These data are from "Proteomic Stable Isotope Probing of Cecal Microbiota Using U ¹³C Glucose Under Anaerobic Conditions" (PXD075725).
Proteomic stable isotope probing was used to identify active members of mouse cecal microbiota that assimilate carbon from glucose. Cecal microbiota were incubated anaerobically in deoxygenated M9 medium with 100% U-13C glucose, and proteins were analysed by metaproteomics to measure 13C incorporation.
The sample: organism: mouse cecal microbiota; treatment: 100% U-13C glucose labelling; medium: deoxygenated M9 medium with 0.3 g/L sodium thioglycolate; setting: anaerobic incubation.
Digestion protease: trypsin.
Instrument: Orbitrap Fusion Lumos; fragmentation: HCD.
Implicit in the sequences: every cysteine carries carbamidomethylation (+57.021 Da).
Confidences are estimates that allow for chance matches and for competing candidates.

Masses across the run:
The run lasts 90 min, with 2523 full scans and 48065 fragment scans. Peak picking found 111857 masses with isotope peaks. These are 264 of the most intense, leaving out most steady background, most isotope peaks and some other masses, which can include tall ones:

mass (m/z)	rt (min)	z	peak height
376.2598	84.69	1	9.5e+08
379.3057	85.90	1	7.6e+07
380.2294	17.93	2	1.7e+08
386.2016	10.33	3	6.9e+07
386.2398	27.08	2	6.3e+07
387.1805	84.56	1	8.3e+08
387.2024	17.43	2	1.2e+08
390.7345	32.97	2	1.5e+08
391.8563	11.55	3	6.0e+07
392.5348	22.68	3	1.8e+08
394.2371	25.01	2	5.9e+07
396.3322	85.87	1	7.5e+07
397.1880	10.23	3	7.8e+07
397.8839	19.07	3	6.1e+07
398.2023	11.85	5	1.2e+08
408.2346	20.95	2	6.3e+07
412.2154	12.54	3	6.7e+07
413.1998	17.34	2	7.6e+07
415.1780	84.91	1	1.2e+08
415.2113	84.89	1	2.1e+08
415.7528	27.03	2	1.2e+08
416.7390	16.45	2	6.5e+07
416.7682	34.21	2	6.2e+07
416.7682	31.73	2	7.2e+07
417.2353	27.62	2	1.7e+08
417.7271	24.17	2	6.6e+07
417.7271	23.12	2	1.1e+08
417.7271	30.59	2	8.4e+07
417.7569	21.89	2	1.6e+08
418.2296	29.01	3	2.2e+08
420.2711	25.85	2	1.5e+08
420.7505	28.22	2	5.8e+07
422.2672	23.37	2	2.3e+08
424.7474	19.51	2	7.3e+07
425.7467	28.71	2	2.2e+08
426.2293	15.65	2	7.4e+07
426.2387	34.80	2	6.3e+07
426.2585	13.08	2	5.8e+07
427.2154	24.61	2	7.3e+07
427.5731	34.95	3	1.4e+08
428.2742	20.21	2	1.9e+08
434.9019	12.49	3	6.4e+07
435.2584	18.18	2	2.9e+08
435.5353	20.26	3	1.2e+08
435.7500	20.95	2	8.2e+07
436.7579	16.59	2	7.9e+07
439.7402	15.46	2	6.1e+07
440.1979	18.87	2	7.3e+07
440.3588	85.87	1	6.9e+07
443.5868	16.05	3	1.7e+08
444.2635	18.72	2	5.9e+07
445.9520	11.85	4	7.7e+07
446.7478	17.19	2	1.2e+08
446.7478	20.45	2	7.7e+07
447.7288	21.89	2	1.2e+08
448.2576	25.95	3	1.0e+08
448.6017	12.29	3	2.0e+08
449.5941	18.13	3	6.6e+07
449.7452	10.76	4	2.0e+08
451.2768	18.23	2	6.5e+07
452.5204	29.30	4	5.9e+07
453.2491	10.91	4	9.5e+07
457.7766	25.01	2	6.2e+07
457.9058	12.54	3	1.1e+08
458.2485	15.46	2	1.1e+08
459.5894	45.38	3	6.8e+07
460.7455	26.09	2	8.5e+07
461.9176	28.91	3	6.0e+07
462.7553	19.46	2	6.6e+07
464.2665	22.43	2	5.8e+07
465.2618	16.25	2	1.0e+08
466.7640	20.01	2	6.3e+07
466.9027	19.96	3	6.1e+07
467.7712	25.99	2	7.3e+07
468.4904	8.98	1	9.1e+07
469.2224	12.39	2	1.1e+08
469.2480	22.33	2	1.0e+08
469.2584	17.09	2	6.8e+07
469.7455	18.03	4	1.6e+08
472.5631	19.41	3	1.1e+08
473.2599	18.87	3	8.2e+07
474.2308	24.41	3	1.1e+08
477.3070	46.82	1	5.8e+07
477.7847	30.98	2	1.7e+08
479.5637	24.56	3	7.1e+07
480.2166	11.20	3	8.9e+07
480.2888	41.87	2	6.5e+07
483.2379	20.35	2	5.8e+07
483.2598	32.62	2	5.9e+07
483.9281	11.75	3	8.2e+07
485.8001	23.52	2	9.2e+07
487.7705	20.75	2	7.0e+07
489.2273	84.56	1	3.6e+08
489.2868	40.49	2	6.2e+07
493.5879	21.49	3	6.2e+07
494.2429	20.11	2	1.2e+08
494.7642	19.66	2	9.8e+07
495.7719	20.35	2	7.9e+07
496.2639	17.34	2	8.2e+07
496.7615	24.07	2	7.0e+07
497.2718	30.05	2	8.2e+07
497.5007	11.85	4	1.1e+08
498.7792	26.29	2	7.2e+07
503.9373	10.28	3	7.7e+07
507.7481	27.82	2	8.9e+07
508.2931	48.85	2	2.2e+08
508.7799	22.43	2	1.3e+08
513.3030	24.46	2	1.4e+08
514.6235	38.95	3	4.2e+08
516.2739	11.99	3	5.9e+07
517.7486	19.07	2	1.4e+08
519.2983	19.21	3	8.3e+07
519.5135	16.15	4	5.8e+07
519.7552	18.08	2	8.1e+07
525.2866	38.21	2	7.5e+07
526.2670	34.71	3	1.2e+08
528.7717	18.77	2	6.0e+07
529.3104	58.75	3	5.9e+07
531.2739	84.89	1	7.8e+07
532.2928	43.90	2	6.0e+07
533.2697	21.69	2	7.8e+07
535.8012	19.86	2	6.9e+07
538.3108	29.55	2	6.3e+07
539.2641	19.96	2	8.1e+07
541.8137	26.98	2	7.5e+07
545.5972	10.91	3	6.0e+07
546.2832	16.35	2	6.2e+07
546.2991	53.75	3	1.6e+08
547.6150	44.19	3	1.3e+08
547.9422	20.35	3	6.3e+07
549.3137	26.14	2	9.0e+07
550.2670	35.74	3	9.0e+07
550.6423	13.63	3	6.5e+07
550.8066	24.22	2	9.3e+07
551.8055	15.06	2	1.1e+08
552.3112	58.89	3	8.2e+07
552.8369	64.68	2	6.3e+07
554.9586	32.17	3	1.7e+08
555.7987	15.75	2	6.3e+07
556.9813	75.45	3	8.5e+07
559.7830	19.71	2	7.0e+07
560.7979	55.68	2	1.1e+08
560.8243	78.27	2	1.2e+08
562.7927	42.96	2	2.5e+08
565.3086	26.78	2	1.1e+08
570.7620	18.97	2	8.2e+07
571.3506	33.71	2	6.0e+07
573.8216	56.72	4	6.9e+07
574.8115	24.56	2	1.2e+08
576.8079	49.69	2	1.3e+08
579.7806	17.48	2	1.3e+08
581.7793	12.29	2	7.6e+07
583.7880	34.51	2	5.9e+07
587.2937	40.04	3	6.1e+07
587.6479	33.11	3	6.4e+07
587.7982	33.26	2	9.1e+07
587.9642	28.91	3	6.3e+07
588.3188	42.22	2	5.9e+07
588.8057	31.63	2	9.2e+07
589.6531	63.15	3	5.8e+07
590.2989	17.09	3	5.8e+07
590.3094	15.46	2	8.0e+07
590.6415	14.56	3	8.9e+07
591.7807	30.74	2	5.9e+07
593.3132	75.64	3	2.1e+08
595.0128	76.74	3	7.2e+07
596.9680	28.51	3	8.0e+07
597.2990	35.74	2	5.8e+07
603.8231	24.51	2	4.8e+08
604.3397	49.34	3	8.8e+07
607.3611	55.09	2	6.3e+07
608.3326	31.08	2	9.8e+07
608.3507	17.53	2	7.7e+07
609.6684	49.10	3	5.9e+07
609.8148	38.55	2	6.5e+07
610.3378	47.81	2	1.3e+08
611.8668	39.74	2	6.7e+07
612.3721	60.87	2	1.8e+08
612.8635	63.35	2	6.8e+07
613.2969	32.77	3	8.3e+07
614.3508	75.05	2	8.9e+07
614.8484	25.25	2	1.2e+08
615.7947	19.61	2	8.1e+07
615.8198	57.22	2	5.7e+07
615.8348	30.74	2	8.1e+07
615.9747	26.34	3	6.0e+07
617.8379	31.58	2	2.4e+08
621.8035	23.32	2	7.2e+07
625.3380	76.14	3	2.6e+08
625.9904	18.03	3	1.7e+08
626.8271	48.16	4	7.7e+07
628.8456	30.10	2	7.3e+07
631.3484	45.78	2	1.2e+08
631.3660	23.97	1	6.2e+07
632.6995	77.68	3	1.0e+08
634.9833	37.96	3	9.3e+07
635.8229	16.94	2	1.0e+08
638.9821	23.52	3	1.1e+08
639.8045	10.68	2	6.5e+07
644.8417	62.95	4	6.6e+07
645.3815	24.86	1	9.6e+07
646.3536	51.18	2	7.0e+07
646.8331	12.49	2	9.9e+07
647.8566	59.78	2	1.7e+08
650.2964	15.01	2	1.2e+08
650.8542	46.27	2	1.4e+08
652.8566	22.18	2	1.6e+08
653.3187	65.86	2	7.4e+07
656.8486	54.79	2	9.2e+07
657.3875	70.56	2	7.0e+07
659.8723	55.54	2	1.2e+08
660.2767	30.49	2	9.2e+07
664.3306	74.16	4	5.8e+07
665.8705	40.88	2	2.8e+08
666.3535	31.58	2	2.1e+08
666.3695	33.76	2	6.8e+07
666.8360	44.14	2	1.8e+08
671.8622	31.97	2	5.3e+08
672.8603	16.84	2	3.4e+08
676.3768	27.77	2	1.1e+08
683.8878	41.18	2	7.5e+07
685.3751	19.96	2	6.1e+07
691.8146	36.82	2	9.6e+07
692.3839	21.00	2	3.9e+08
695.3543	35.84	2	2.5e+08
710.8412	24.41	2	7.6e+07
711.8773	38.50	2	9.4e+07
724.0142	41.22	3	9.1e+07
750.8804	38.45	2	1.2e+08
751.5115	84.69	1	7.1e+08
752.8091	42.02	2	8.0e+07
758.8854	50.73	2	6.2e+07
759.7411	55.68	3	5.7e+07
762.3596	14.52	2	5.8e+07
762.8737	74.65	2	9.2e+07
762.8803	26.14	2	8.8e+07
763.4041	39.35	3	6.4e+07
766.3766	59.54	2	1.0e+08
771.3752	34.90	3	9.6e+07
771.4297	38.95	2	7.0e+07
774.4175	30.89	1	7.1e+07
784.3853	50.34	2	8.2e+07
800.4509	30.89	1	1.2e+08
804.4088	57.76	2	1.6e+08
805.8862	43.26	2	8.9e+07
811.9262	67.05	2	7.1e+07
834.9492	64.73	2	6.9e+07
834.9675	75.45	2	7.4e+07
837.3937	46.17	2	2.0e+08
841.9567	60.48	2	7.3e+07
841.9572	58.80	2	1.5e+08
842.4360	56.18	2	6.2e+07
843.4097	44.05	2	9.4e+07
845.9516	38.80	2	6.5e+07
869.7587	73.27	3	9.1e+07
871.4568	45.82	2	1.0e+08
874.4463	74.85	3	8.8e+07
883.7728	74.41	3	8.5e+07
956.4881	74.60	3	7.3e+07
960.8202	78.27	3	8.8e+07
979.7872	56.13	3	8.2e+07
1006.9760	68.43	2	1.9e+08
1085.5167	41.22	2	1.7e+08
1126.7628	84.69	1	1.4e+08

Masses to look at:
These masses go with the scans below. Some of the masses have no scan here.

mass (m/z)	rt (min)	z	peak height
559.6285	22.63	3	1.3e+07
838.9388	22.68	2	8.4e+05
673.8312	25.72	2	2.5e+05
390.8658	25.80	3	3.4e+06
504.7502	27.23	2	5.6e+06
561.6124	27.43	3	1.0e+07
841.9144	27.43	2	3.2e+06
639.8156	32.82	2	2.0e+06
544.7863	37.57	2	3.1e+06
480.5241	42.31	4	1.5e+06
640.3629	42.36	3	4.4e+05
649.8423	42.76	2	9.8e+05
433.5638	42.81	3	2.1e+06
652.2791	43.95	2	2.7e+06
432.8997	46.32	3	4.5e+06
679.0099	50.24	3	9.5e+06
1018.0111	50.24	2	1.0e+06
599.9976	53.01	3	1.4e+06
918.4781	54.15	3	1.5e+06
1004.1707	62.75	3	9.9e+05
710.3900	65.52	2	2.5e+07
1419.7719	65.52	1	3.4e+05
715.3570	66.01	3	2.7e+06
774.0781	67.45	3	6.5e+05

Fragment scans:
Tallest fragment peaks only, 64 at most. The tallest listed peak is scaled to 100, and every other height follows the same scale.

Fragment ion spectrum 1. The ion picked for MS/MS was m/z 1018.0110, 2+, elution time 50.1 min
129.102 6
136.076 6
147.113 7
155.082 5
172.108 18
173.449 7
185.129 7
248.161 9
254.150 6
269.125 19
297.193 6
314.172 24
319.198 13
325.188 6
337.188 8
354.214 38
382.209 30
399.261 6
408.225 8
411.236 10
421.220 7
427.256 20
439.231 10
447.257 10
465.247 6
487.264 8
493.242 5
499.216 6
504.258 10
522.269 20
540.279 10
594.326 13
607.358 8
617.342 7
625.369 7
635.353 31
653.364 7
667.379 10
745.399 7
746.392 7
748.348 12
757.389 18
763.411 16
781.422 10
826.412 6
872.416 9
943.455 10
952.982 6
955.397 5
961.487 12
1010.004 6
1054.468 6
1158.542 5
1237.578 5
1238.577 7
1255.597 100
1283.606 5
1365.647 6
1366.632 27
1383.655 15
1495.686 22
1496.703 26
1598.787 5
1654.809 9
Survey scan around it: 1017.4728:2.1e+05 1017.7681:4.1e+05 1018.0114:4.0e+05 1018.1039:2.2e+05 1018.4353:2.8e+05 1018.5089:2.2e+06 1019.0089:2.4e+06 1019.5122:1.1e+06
Best candidate: LAELLPDTKVEFCNETR [0.90]
Fragment ions: 955.397: y7; 1054.468: y8; 1283.606: y10; 1495.686: y12; 748.348: y12++; 185.129: b2; 314.172: b3; 427.256: b4; 399.261: a4
Probable co-eluting peptide: GGPGLGTIQPSQADYFQATK, 2+, precursor 1018.51. Ions: 147.113: y1; 248.161: y2; 269.125: b4; 319.198: y3; 382.209: b5; 439.231: b6; 447.257: y4; 540.279: b7; 594.326: y5; 653.364: b8; 757.389: y6; 781.422: b9; 872.416: y7; 943.455: y8; 1158.542: y10; 1255.597: y11; 1383.655: y12; 1654.809: y15

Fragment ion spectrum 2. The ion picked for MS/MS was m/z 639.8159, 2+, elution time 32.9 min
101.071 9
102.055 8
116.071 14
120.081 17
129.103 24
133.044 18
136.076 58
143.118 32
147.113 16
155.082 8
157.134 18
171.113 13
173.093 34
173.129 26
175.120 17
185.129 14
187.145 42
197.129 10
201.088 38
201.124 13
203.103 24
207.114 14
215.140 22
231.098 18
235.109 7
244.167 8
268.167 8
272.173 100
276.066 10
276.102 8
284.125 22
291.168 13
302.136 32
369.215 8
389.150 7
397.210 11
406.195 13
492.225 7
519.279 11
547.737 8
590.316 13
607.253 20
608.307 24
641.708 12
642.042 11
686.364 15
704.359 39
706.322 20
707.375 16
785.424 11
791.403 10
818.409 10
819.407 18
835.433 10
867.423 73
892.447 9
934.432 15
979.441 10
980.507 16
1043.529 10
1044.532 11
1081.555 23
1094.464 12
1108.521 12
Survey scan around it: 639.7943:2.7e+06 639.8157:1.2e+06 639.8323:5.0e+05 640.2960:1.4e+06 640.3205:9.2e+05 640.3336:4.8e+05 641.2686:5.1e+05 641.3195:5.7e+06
Best candidate: AVTDTVDIMDAK [0.90]
Fragment ions: 147.113: y1; 791.403: y7; 892.447: y8; 1108.521: y10; 171.113: b2; 129.103: y1-H2O; 201.124: y2-NH3; 143.118: a2; 244.167: a3
Probable co-eluting peptide: TVDKDGYEAVQVGFQEK, 3+, precursor 638.31. Ions: 608.307: y5; 707.375: y6; 835.433: y7; 979.441: b9

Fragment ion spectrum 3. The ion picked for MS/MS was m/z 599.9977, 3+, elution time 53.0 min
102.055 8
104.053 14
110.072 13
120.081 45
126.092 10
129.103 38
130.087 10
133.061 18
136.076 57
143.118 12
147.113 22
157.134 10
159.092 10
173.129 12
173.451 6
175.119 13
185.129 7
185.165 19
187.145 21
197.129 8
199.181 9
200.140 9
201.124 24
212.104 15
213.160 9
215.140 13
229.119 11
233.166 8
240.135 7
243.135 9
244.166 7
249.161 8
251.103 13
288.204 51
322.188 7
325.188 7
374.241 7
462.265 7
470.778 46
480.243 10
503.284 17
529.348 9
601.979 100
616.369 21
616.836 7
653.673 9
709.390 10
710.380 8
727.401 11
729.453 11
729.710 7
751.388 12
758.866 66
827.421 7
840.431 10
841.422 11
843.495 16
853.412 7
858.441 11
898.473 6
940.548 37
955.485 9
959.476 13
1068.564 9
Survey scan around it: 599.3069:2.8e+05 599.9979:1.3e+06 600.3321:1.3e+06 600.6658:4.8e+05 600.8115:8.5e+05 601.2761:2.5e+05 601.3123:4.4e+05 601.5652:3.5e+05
Best candidate: QKEVLEMPNLIEVQK [0.99]
Fragment ions: 147.113: y1; 374.241: y3; 503.284: y4; 616.369: y5; 729.453: y6; 843.495: y7; 940.548: y8; 470.778: y8++; 727.401: b6; 858.441: b7; 129.103: y1-H2O; 130.087: y1-NH3; 462.265: y8-NH3++; 240.135: b2-NH3; 709.390: b6-H2O; 710.380: b6-NH3; 840.431: b7-H2O; 841.422: b7-NH3; 325.188: int. PNL; 102.055: imm(E); 104.053: imm(M)

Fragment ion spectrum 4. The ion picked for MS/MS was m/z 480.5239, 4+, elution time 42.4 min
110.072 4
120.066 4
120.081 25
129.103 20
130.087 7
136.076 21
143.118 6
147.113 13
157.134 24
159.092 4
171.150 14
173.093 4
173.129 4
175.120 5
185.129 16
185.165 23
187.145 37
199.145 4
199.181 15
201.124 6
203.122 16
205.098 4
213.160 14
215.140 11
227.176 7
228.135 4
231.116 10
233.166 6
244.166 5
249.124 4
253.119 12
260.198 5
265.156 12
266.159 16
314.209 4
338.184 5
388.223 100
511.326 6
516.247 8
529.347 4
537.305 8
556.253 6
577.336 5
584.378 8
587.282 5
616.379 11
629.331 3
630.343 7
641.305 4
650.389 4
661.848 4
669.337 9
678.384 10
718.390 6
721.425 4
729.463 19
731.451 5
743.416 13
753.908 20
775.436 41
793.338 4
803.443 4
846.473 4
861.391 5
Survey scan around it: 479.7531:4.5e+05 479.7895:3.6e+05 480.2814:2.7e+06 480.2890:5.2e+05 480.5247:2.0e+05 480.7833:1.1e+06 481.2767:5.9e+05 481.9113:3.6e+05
Best candidate: TIVVAIEDHVKHPLYGK [0.90]
Fragment ions: 147.113: y1; 577.336: y5; 661.848: y11++; 718.390: y12++; 753.908: y13++; 803.443: y14++; 215.140: b2; 314.209: b3; 129.103: y1-H2O; 130.087: y1-NH3; 187.145: a2; 110.072: imm(H); 136.076: imm(Y)

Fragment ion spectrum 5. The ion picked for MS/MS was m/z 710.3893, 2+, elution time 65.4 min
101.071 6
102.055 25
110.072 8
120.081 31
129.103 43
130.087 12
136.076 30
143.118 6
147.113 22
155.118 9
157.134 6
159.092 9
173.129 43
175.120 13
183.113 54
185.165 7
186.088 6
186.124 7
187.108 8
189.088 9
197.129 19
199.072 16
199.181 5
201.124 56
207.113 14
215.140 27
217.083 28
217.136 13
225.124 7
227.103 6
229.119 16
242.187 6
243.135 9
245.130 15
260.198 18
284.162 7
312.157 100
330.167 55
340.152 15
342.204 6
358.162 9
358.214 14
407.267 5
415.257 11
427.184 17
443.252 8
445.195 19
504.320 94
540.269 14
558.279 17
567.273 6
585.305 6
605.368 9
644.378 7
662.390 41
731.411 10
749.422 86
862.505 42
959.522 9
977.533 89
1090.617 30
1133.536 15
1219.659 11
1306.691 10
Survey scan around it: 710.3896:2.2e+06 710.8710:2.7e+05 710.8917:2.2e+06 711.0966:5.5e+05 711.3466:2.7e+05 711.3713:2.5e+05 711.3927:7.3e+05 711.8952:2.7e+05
Best candidate: LSEIDLSGTPFLK [0.99]
Fragment ions: 147.113: y1; 260.198: y2; 407.267: y3; 504.320: y4; 605.368: y5; 662.390: y6; 749.422: y7; 862.505: y8; 977.533: y9; 1090.617: y10; 1219.659: y11; 1306.691: y12; 201.124: b2; 330.167: b3; 443.252: b4; 558.279: b5; 129.103: y1-H2O; 130.087: y1-NH3; 242.187: y2-H2O; 644.378: y6-H2O; 731.411: y7-H2O; 959.522: y9-H2O; 183.113: b2-H2O; 312.157: b3-H2O; 540.269: b5-H2O; 173.129: a2; 415.257: a4; 189.088: int. SE-CO; 199.072: int. SE-H2O; 215.140: int. EI-CO; 217.083: int. SE; 217.136: int. PF-CO; 225.124: int. EI-H2O; 229.119: int. ID; 243.135: int. EI; 245.130: int. PF; 340.152: int. EID-H2O; 342.204: int. IDL; 358.162: int. EID; 358.214: int. PFL; 445.195: int. SEID; 102.055: imm(E); 120.081: imm(F)

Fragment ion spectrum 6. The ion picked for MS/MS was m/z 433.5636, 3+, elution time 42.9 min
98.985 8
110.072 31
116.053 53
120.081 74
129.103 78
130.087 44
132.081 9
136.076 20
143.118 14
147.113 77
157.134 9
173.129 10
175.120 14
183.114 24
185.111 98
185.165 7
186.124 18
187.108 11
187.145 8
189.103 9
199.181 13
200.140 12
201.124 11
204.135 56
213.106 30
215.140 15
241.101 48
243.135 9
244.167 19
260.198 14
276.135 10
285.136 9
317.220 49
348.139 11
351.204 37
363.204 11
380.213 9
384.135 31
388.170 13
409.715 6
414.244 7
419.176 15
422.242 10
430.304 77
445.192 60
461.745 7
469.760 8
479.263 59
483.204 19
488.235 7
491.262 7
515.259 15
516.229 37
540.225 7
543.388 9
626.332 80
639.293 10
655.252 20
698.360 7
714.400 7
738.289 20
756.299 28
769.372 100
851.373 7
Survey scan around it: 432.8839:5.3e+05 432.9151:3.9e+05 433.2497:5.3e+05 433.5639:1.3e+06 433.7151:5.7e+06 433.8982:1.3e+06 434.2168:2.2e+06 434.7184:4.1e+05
Best candidate: DMHVGDTIIGIK [0.99]
Fragment ions: 147.113: y1; 260.198: y2; 317.220: y3; 430.304: y4; 543.388: y5; 384.135: b3; 483.204: b4; 540.225: b5; 655.252: b6; 756.299: b7; 129.103: y1-H2O; 130.087: y1-NH3; 738.289: b7-H2O; 851.373: b8-H2O; 110.072: imm(H)

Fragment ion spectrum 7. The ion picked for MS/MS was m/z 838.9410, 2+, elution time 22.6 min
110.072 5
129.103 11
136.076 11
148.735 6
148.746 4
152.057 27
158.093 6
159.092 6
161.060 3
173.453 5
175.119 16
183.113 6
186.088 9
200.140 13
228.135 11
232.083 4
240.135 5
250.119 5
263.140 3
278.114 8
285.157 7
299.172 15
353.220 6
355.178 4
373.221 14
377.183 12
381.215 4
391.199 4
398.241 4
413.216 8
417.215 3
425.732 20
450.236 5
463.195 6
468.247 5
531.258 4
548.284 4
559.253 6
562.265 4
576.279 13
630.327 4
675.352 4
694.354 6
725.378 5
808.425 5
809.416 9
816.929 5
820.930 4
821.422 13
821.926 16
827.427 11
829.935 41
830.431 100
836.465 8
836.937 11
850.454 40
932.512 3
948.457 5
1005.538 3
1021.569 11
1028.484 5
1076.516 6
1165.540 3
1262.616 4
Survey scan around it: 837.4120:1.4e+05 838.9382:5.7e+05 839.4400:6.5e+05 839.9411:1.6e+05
Best candidate: QVGLSVQDGTYRPTR [0.90]
Fragment ions: 175.119: y1; 373.221: y3; 850.454: y7; 425.732: y7++; 725.378: y13++; 228.135: b2; 285.157: b3; 398.241: b4; 827.427: b8; 158.093: y1-NH3; 675.352: y5-NH3; 417.215: y7-NH3++; 948.457: y8-NH3; 1076.516: y9-NH3; 1262.616: y11-NH3; 381.215: b4-NH3; 468.247: b5-NH3; 809.416: b8-H2O; 200.140: a2; 829.935: precursor-H2O++; 830.431: precursor-NH3++; 136.076: imm(Y)

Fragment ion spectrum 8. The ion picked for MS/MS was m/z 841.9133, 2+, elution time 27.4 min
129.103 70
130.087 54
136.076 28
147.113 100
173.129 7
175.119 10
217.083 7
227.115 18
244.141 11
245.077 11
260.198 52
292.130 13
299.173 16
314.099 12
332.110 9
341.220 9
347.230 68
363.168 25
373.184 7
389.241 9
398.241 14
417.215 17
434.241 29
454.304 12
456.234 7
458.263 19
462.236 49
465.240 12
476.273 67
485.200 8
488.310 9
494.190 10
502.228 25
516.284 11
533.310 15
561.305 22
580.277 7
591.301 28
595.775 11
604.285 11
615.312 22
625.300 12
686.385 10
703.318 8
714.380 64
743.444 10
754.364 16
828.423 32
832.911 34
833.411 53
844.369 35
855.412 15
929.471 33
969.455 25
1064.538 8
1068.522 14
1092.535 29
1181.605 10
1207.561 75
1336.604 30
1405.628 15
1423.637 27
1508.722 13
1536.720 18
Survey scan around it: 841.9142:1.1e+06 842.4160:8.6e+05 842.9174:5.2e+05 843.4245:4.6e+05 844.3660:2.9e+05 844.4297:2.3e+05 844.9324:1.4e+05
Best candidate: SREELVNTYDESLK [0.99]
Fragment ions: 147.113: y1; 260.198: y2; 347.230: y3; 476.273: y4; 591.301: y5; 754.364: y6; 855.412: y7; 969.455: y8; 1068.522: y9; 1181.605: y10; 244.141: b2; 373.184: b3; 502.228: b4; 615.312: b5; 714.380: b6; 828.423: b7; 929.471: b8; 465.240: b8++; 1092.535: b9; 1207.561: b10; 604.285: b10++; 1336.604: b11; 1423.637: b12; 1536.720: b13; 129.103: y1-H2O; 130.087: y1-NH3; 458.263: y4-H2O; 227.115: b2-NH3; 485.200: b4-NH3; 456.234: b8-H2O++; 595.775: b10-NH3++; 1405.628: b12-H2O; 703.318: b12-H2O++; 686.385: a6; 1064.538: a9; 1508.722: a13; 832.911: precursor-H2O++; 833.411: precursor-NH3++; 217.083: int. ES; 245.077: int. DE; 314.099: int. DES-H2O; 332.110: int. DES; 494.190: int. NTYD; 136.076: imm(Y)

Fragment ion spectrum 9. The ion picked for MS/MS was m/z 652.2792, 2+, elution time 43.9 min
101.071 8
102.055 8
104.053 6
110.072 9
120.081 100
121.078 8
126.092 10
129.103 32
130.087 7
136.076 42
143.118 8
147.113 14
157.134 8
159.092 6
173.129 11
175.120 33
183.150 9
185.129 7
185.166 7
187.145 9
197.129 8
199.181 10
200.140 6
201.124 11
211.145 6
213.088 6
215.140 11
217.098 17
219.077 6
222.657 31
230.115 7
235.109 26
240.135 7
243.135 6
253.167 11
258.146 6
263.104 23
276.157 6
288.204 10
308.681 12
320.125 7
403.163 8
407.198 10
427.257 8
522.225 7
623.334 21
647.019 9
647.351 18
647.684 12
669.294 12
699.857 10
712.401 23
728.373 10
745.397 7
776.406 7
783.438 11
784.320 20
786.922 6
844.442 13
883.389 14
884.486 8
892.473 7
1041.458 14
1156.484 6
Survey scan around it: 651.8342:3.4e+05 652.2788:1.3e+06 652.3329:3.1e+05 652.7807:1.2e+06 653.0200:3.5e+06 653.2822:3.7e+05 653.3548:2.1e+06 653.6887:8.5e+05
Best candidate: FDGTVDFDMEK [0.99]
Fragment ions: 147.113: y1; 276.157: y2; 407.198: y3; 522.225: y4; 669.294: y5; 784.320: y6; 883.389: y7; 1041.458: y9; 1156.484: y10; 263.104: b2; 320.125: b3; 129.103: y1-H2O; 130.087: y1-NH3; 258.146: y2-H2O; 403.163: b4-H2O; 235.109: a2; 102.055: imm(E); 104.053: imm(M); 120.081: imm(F)

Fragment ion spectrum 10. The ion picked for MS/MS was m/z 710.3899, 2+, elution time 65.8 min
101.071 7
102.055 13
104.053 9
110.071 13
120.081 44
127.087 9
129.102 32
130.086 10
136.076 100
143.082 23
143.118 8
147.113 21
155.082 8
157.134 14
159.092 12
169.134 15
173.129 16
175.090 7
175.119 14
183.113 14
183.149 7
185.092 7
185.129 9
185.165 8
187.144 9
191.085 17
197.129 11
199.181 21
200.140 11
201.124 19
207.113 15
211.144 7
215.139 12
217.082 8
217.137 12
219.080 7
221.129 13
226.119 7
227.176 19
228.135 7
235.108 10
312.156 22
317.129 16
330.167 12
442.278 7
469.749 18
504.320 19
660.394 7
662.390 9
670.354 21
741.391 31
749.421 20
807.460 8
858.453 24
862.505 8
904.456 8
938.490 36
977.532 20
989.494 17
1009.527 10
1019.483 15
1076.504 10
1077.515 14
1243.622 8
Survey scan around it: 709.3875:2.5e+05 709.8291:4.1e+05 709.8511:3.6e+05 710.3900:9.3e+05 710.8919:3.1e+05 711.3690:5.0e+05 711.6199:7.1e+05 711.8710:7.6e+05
The same precursor as scan 5 and at about the same time. Shared peaks include that scan's b2, b3, y1, y4, y6, y7, y8 and y9.
Best candidate: LSEIDLSGTPFLK [0.99]
Fragment ions: 147.113: y1; 504.320: y4; 662.390: y6; 749.421: y7; 862.505: y8; 977.532: y9; 201.124: b2; 330.167: b3; 129.102: y1-H2O; 130.086: y1-NH3; 183.113: b2-H2O; 312.156: b3-H2O; 173.129: a2; 102.055: imm(E); 120.081: imm(F)
Probable co-eluting peptide: AIREAEAYDGPSLIIAYAPCINHGIK, 4+, precursor 711.37. Ions: 185.129: b2; 670.354: b6; 741.391: b7; 904.456: b8; 938.490: y8; 1009.527: y9; 1019.483: b9; 1076.504: b10; 1243.622: y11

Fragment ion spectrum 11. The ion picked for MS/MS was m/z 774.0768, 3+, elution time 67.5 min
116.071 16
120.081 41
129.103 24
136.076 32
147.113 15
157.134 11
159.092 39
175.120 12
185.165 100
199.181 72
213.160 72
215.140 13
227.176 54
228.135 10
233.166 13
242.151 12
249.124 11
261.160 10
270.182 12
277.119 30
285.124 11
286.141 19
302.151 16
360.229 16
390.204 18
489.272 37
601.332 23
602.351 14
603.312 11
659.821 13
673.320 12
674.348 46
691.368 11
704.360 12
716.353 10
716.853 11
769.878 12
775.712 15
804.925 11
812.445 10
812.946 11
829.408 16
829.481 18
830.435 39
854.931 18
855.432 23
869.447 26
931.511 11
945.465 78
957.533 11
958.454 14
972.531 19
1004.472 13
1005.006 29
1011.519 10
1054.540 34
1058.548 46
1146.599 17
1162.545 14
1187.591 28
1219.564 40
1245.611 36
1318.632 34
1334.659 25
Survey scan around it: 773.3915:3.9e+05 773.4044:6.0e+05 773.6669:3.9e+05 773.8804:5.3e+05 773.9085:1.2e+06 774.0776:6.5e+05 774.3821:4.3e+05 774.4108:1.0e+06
Best candidate: LLEYGAIKLVTDENGNEKWK [0.40]
Fragment ions: 147.113: y1; 704.360: y5; 1004.472: y8; 716.853: y12++; 227.176: b2; 129.103: y1-H2O; 199.181: a2; 136.076: imm(Y); 159.092: imm(W)
Probable co-eluting peptide: LIVGGFEGVYEFSK, 2+, precursor 772.90. Ions: 673.320: y5; 829.408: y7; 1219.564: y11; 1318.632: y12

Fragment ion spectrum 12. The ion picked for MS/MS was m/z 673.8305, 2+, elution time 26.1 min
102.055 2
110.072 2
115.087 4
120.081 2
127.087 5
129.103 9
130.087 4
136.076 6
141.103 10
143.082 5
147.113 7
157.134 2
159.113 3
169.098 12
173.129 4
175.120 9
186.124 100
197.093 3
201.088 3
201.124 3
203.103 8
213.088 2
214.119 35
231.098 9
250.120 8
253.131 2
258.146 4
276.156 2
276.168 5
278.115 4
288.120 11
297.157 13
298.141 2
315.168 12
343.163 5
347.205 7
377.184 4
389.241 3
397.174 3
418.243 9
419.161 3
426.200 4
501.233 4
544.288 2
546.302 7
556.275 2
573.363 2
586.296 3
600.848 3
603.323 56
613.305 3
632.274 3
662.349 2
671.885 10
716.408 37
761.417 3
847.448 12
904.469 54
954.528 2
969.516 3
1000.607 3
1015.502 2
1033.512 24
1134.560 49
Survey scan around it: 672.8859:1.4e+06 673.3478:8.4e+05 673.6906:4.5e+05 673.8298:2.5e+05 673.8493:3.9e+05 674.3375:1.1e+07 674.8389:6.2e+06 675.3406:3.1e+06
Best candidate: NNEEVVASLSER [0.25]
Fragment ions: 175.120: y1; 662.349: y6; 761.417: y7; 102.055: imm(E)

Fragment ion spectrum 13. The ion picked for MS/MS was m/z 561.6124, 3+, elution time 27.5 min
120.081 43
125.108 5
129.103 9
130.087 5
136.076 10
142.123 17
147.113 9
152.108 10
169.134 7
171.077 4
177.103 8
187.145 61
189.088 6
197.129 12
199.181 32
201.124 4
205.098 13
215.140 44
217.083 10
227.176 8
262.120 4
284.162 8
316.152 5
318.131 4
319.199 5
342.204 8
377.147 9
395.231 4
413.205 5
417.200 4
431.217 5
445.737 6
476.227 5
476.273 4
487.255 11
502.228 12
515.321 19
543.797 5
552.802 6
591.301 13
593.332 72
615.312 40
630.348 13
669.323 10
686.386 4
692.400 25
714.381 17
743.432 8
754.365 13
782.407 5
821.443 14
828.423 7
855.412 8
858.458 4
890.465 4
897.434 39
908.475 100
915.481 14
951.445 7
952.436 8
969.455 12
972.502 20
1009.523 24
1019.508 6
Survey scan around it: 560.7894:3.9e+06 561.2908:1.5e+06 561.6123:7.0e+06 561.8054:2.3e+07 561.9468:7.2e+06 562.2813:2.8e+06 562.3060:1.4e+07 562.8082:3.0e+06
The same neutral mass as scan 8, in a different charge state and at about the same time. The peaks in common include that scan's b6, b7, y1, y4, y5, y6, y7 and y8.
Best candidate: SREELVNTYDESLK [0.99]
Fragment ions: 147.113: y1; 476.273: y4; 591.301: y5; 754.365: y6; 855.412: y7; 969.455: y8; 502.228: b4; 615.312: b5; 714.381: b6; 828.423: b7; 129.103: y1-H2O; 130.087: y1-NH3; 951.445: y8-H2O; 952.436: y8-NH3; 476.227: y8-H2O++; 686.386: a6; 136.076: imm(Y)
Probable co-eluting peptide: FGGDIDPVTAK, 2+, precursor 560.29. Ions: 205.098: b2; 262.120: b3; 319.199: y3; 377.147: b4; 515.321: y5; 630.348: y6; 743.432: y7; 858.458: y8; 915.481: y9; 972.502: y10

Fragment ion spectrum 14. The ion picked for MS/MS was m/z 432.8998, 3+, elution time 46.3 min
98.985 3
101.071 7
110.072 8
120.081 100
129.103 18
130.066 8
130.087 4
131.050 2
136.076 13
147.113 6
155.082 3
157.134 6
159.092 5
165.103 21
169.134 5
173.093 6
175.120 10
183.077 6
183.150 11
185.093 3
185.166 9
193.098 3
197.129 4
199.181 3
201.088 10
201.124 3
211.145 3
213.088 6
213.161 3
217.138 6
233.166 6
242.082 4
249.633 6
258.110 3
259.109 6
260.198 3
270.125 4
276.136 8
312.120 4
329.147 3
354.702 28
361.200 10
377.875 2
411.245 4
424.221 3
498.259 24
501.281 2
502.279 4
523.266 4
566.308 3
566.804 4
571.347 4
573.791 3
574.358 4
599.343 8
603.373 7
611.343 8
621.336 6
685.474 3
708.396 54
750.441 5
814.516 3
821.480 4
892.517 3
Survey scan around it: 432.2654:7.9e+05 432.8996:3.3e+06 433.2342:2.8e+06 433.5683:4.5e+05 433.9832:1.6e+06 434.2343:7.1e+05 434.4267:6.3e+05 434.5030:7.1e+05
Best candidate: FQEALPIHWR [0.99]
Fragment ions: 175.120: y1; 361.200: y2; 498.259: y3; 249.633: y3++; 611.343: y4; 708.396: y5; 354.702: y5++; 821.480: y6; 411.245: y6++; 892.517: y7; 276.136: b2; 502.279: y8-H2O++; 566.308: y9-H2O++; 566.804: y9-NH3++; 259.109: b2-NH3; 173.093: int. EA-CO; 183.077: int. EA-H2O; 183.150: int. LP-CO; 201.088: int. EA; 211.145: int. LP; 258.110: int. QE; 329.147: int. QEA; 101.071: imm(Q); 110.072: imm(H); 120.081: imm(F); 159.092: imm(W)

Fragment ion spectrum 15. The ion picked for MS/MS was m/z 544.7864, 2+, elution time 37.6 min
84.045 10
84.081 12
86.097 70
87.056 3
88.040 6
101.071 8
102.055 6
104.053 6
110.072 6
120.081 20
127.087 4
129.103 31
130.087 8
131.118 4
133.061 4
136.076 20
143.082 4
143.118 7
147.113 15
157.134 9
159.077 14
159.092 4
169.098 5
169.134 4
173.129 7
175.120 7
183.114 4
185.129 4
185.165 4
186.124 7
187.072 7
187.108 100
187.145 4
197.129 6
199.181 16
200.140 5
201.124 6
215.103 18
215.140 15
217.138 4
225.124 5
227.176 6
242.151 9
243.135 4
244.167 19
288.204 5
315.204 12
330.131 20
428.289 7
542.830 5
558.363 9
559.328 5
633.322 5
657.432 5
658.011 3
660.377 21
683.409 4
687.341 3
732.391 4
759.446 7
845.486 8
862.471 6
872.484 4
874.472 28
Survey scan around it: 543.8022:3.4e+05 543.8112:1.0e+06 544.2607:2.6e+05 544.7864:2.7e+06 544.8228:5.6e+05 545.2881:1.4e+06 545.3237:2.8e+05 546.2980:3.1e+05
Best candidate: DVDVTMIAPK [0.99]
Fragment ions: 147.113: y1; 244.167: y2; 315.204: y3; 428.289: y4; 559.328: y5; 660.377: y6; 759.446: y7; 874.472: y8; 215.103: b2; 330.131: b3; 129.103: y1-H2O; 130.087: y1-NH3; 88.040: a1; 187.108: a2; 157.134: int. IA-CO; 169.098: int. AP; 173.129: int. VT-CO; 183.114: int. VT-H2O; 185.129: int. IA; 201.124: int. VT; 84.081: imm(K-NH3); 86.097: imm(L/I); 104.053: imm(M)

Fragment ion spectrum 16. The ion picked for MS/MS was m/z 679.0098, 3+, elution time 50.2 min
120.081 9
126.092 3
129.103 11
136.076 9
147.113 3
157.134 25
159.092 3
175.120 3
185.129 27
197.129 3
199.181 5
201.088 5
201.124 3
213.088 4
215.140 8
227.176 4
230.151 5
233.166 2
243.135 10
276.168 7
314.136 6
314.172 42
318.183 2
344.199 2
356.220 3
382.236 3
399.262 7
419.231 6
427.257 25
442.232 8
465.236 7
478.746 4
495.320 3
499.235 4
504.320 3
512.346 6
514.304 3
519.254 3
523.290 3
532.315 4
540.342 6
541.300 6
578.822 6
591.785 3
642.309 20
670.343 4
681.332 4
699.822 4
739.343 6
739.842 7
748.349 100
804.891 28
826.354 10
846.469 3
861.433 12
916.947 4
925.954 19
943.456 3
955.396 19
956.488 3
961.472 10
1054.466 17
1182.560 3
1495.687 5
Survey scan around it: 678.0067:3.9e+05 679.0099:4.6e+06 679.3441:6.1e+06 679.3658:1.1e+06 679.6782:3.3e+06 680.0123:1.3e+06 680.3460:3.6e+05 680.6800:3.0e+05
Same neutral mass as scan 1, in a different charge state and at about the same time. Shared peaks include scan 1's b2, b3, b4, y7, y8, y12 and y12++.
Best candidate: LAELLPDTKVEFCNETR [0.99]
Fragment ions: 175.120: y1; 276.168: y2; 519.254: y4; 826.354: y6; 955.396: y7; 1054.466: y8; 1182.560: y9; 591.785: y9++; 642.309: y10++; 699.822: y11++; 1495.687: y12; 748.349: y12++; 804.891: y13++; 861.433: y14++; 925.954: y15++; 961.472: y16++; 185.129: b2; 314.172: b3; 427.257: b4; 540.342: b5; 739.343: y12-H2O++; 739.842: y12-NH3++; 916.947: y15-H2O++; 157.134: a2; 399.262: a4; 512.346: a5; 199.181: int. LL-CO; 201.088: int. AE; 213.088: int. PD; 215.140: int. EL-CO; 227.176: int. LL; 230.151: int. TK; 243.135: int. EL; 314.136: int. PDT; 356.220: int. ELL; 442.232: int. PDTK; 541.300: int. PDTKV; 670.343: int. PDTKVE; 120.081: imm(F)

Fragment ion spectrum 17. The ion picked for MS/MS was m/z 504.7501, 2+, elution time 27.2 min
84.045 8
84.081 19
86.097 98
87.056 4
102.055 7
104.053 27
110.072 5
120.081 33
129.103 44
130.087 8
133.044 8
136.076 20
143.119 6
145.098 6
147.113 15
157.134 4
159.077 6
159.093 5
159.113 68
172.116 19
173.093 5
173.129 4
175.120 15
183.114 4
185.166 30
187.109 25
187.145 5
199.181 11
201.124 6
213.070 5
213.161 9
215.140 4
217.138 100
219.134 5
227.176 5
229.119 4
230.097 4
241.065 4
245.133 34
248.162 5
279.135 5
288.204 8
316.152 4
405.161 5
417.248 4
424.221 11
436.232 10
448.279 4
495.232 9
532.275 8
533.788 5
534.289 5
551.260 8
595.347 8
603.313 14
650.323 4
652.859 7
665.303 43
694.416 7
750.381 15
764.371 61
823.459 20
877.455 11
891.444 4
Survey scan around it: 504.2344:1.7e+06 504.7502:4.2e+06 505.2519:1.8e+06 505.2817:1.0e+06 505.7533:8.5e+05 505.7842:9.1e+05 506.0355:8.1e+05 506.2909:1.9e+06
Best candidate: MLVNDNFR [0.99]
Fragment ions: 175.120: y1; 436.232: y3; 551.260: y4; 665.303: y5; 764.371: y6; 877.455: y7; 245.133: b2; 217.138: a2; 185.166: int. LV-CO; 213.161: int. LV; 86.097: imm(L/I); 87.056: imm(N); 104.053: imm(M); 120.081: imm(F)
Probable co-eluting peptide: CPFADELR, 2+, precursor 504.23. Ions: 288.204: y2; 405.161: b3; 417.248: y3; 532.275: y4; 603.313: y5; 750.381: y6

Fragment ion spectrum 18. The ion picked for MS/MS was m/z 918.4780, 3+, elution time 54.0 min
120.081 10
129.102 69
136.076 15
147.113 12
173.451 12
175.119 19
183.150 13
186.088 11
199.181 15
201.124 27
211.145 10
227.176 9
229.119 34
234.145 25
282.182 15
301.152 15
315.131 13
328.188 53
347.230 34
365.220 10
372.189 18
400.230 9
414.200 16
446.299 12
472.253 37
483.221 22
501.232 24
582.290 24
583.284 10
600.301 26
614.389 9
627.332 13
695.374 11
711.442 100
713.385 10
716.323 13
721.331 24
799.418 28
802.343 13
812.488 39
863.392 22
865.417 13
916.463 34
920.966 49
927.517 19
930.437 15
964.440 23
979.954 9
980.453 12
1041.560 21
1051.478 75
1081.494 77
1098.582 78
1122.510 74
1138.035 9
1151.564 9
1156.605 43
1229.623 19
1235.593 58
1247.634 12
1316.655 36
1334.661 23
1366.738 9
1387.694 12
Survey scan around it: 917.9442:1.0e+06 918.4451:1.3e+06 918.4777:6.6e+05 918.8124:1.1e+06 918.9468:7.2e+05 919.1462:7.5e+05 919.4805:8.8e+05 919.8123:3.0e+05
Best candidate: IIKPMASASQEPLASMGNDTPPAVLSK [0.99]
Fragment ions: 147.113: y1; 234.145: y2; 347.230: y3; 446.299: y4; 614.389: y6; 711.442: y7; 812.488: y8; 927.517: y9; 1041.560: y10; 1098.582: y11; 1229.623: y12; 1316.655: y13; 1387.694: y14; 799.418: y16++; 1151.564: y23++; 227.176: b2; 1156.605: b11; 627.332: b12++; 1366.738: b13; 129.102: y1-H2O; 199.181: a2; 282.182: int. PLA; 365.220: int. PPAV
Probable co-eluting peptide: SVNAEVIASTFDEPAER, 2+, precursor 917.94. Ions: 175.119: y1; 301.152: b3; 372.189: b4; 472.253: y4; 501.232: b5; 600.301: b6; 713.385: b7; 716.323: y6; 863.392: y7; 964.440: y8; 1051.478: y9; 1122.510: y10; 1235.593: y11; 1334.661: y12

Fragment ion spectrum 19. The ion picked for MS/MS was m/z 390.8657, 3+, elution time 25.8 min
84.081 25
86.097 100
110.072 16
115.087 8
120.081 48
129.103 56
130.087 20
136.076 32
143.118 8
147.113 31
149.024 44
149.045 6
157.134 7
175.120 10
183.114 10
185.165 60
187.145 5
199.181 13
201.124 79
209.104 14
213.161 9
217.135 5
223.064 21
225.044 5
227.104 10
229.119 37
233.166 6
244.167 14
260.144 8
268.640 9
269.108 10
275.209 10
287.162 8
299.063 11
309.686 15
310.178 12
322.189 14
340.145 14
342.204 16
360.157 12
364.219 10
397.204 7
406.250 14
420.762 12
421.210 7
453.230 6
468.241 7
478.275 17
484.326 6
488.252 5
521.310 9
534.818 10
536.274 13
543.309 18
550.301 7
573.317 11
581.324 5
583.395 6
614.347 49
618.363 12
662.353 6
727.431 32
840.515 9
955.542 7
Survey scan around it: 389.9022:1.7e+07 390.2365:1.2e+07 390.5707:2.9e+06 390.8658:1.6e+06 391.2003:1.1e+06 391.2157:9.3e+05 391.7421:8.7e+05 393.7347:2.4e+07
Best candidate: not identified
Seems to contain ions of: VLDLIAHMKK, 3+, precursor 389.90. Ions: 147.113: y1; 213.161: b2; 275.209: y2; 406.250: y3; 543.309: y4; 614.347: y5; 727.431: y6; 840.515: y7; 955.542: y8

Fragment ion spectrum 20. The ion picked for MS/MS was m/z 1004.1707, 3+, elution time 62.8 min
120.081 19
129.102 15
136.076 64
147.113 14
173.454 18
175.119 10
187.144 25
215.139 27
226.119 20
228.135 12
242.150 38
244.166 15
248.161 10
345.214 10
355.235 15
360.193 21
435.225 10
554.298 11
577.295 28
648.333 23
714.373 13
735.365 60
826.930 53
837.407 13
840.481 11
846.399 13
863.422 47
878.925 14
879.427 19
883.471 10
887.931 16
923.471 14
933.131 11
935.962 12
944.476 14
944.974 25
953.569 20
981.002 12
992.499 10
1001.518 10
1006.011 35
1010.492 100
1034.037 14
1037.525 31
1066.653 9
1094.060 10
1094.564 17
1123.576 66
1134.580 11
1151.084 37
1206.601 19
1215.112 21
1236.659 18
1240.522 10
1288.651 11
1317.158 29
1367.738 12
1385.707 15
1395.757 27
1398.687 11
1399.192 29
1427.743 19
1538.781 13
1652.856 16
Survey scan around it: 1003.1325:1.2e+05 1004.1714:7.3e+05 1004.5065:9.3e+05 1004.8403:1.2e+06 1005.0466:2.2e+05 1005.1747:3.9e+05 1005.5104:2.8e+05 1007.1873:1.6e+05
Best candidate: LTYGFQNLNNGHIGSSAIIFQSAGSNATK [0.99]
Fragment ions: 147.113: y1; 248.161: y2; 577.295: y6; 648.333: y7; 735.365: y8; 863.422: y9; 1010.492: y10; 1123.576: y11; 1236.659: y12; 1538.781: y16; 923.471: y19++; 1037.525: y21++; 1094.060: y22++; 1151.084: y23++; 1215.112: y24++; 1288.651: y25++; 1317.158: y26++; 1398.687: y27++; 215.139: b2; 435.225: b4; 887.931: b17++; 944.476: b18++; 129.102: y1-H2O; 846.399: y9-NH3; 1206.601: y24-NH3++; 360.193: b3-H2O; 878.925: b17-H2O++; 935.962: b18-NH3++; 187.144: a2; 228.135: int. NL; 120.081: imm(F); 136.076: imm(Y); 879.427: b17-H2O++ isotope; 944.974: b18++ isotope; 1094.564: y22++ isotope; 1399.192: y27++ isotope

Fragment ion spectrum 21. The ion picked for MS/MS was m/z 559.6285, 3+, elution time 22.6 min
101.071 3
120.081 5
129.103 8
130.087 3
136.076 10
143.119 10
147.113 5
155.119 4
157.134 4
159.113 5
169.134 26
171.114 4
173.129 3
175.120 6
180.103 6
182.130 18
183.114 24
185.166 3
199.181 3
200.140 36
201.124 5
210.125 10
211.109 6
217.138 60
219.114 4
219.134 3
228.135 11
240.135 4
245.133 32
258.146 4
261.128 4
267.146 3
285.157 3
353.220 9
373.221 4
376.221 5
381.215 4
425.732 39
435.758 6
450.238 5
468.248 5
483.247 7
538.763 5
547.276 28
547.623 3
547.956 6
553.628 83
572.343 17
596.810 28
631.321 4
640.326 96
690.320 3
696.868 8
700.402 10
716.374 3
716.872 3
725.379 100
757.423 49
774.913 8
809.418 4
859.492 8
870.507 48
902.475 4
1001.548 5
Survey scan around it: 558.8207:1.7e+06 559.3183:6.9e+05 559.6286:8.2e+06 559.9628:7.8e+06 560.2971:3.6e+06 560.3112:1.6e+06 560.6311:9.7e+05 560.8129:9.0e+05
The same neutral mass as scan 7, in a different charge state and at about the same time. The peaks in common include that scan's b2, b3, y1, y3, y7++ and y13++.
Best candidate: QVGLSVQDGTYRPTR [0.99]
Fragment ions: 175.120: y1; 373.221: y3; 425.732: y7++; 483.247: y8++; 547.276: y9++; 596.810: y10++; 640.326: y11++; 696.868: y12++; 725.379: y13++; 774.913: y14++; 228.135: b2; 285.157: b3; 538.763: y9-NH3++; 631.321: y11-H2O++; 716.374: y13-H2O++; 716.872: y13-NH3++; 210.125: b2-H2O; 211.109: b2-NH3; 267.146: b3-H2O; 381.215: b4-NH3; 468.248: b5-NH3; 809.418: b8-H2O; 101.071: a1; 200.140: a2; 553.628: precursor-H2O+++; 143.119: int. GL-CO; 171.114: int. GL; 173.129: int. LS-CO; 183.114: int. LS-H2O; 201.124: int. LS; 240.135: int. GLS-H2O; 258.146: int. GLS; 136.076: imm(Y)

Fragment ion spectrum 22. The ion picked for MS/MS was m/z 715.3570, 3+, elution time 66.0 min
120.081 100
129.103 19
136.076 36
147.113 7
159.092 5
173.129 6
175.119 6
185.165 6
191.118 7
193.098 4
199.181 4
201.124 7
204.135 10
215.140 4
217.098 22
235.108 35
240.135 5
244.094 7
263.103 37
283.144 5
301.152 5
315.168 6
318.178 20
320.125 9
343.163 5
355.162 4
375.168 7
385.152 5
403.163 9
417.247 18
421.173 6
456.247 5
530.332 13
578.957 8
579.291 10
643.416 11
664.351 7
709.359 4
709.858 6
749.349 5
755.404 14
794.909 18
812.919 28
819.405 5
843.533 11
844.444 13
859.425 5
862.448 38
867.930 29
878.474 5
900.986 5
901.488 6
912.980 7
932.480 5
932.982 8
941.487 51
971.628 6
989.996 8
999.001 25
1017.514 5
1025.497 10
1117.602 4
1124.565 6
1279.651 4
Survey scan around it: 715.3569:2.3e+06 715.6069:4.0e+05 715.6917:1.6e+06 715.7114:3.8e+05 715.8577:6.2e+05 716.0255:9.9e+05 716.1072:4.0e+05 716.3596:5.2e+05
Best candidate: FDGTVDYDMEKSLLIVNGK [0.65]; else FDGTVDFDM[Oxidation]EKSLLIVNGK [0.35]
Fragment ions, taking the likeliest candidate: 147.113: y1; 204.135: y2; 318.178: y3; 417.247: y4; 530.332: y5; 643.416: y6; 843.533: y8; 971.628: y9; 755.404: y13++; 812.919: y14++; 862.448: y15++; 912.980: y16++; 941.487: y17++; 999.001: y18++; 263.103: b2; 320.125: b3; 421.173: b4; 129.103: y1-H2O; 301.152: y3-NH3; 932.480: y17-H2O++; 932.982: y17-NH3++; 989.996: y18-H2O++; 403.163: b4-H2O; 235.108: a2; 709.359: precursor-H2O+++; 173.129: int. TV-CO; 201.124: int. TV; 120.081: imm(F); 136.076: imm(Y)

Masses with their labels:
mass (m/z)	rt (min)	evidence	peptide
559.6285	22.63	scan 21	QVGLSVQDGTYRPTR
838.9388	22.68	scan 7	QVGLSVQDGTYRPTR
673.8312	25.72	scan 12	NNEEVVASLSER (only a guess)
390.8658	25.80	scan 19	unassigned
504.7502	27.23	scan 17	MLVNDNFR
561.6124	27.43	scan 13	SREELVNTYDESLK
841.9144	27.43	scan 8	SREELVNTYDESLK
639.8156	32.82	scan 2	AVTDTVDIMDAK
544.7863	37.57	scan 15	DVDVTMIAPK
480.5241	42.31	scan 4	TIVVAIEDHVKHPLYGK
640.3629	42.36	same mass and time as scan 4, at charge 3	TIVVAIEDHVKHPLYGK
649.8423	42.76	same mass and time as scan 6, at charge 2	DMHVGDTIIGIK
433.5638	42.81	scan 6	DMHVGDTIIGIK
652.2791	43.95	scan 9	FDGTVDFDMEK
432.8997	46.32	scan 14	FQEALPIHWR
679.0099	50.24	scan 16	LAELLPDTKVEFCNETR
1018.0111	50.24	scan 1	LAELLPDTKVEFCNETR
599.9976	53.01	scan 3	QKEVLEMPNLIEVQK
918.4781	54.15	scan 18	IIKPMASASQEPLASMGNDTPPAVLSK
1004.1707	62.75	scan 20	LTYGFQNLNNGHIGSSAIIFQSAGSNATK
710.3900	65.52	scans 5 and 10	LSEIDLSGTPFLK
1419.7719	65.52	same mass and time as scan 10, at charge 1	LSEIDLSGTPFLK
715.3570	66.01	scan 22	FDGTVDYDMEKSLLIVNGK (uncertain)
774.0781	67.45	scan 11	LLEYGAIKLVTDENGNEKWK (only a guess)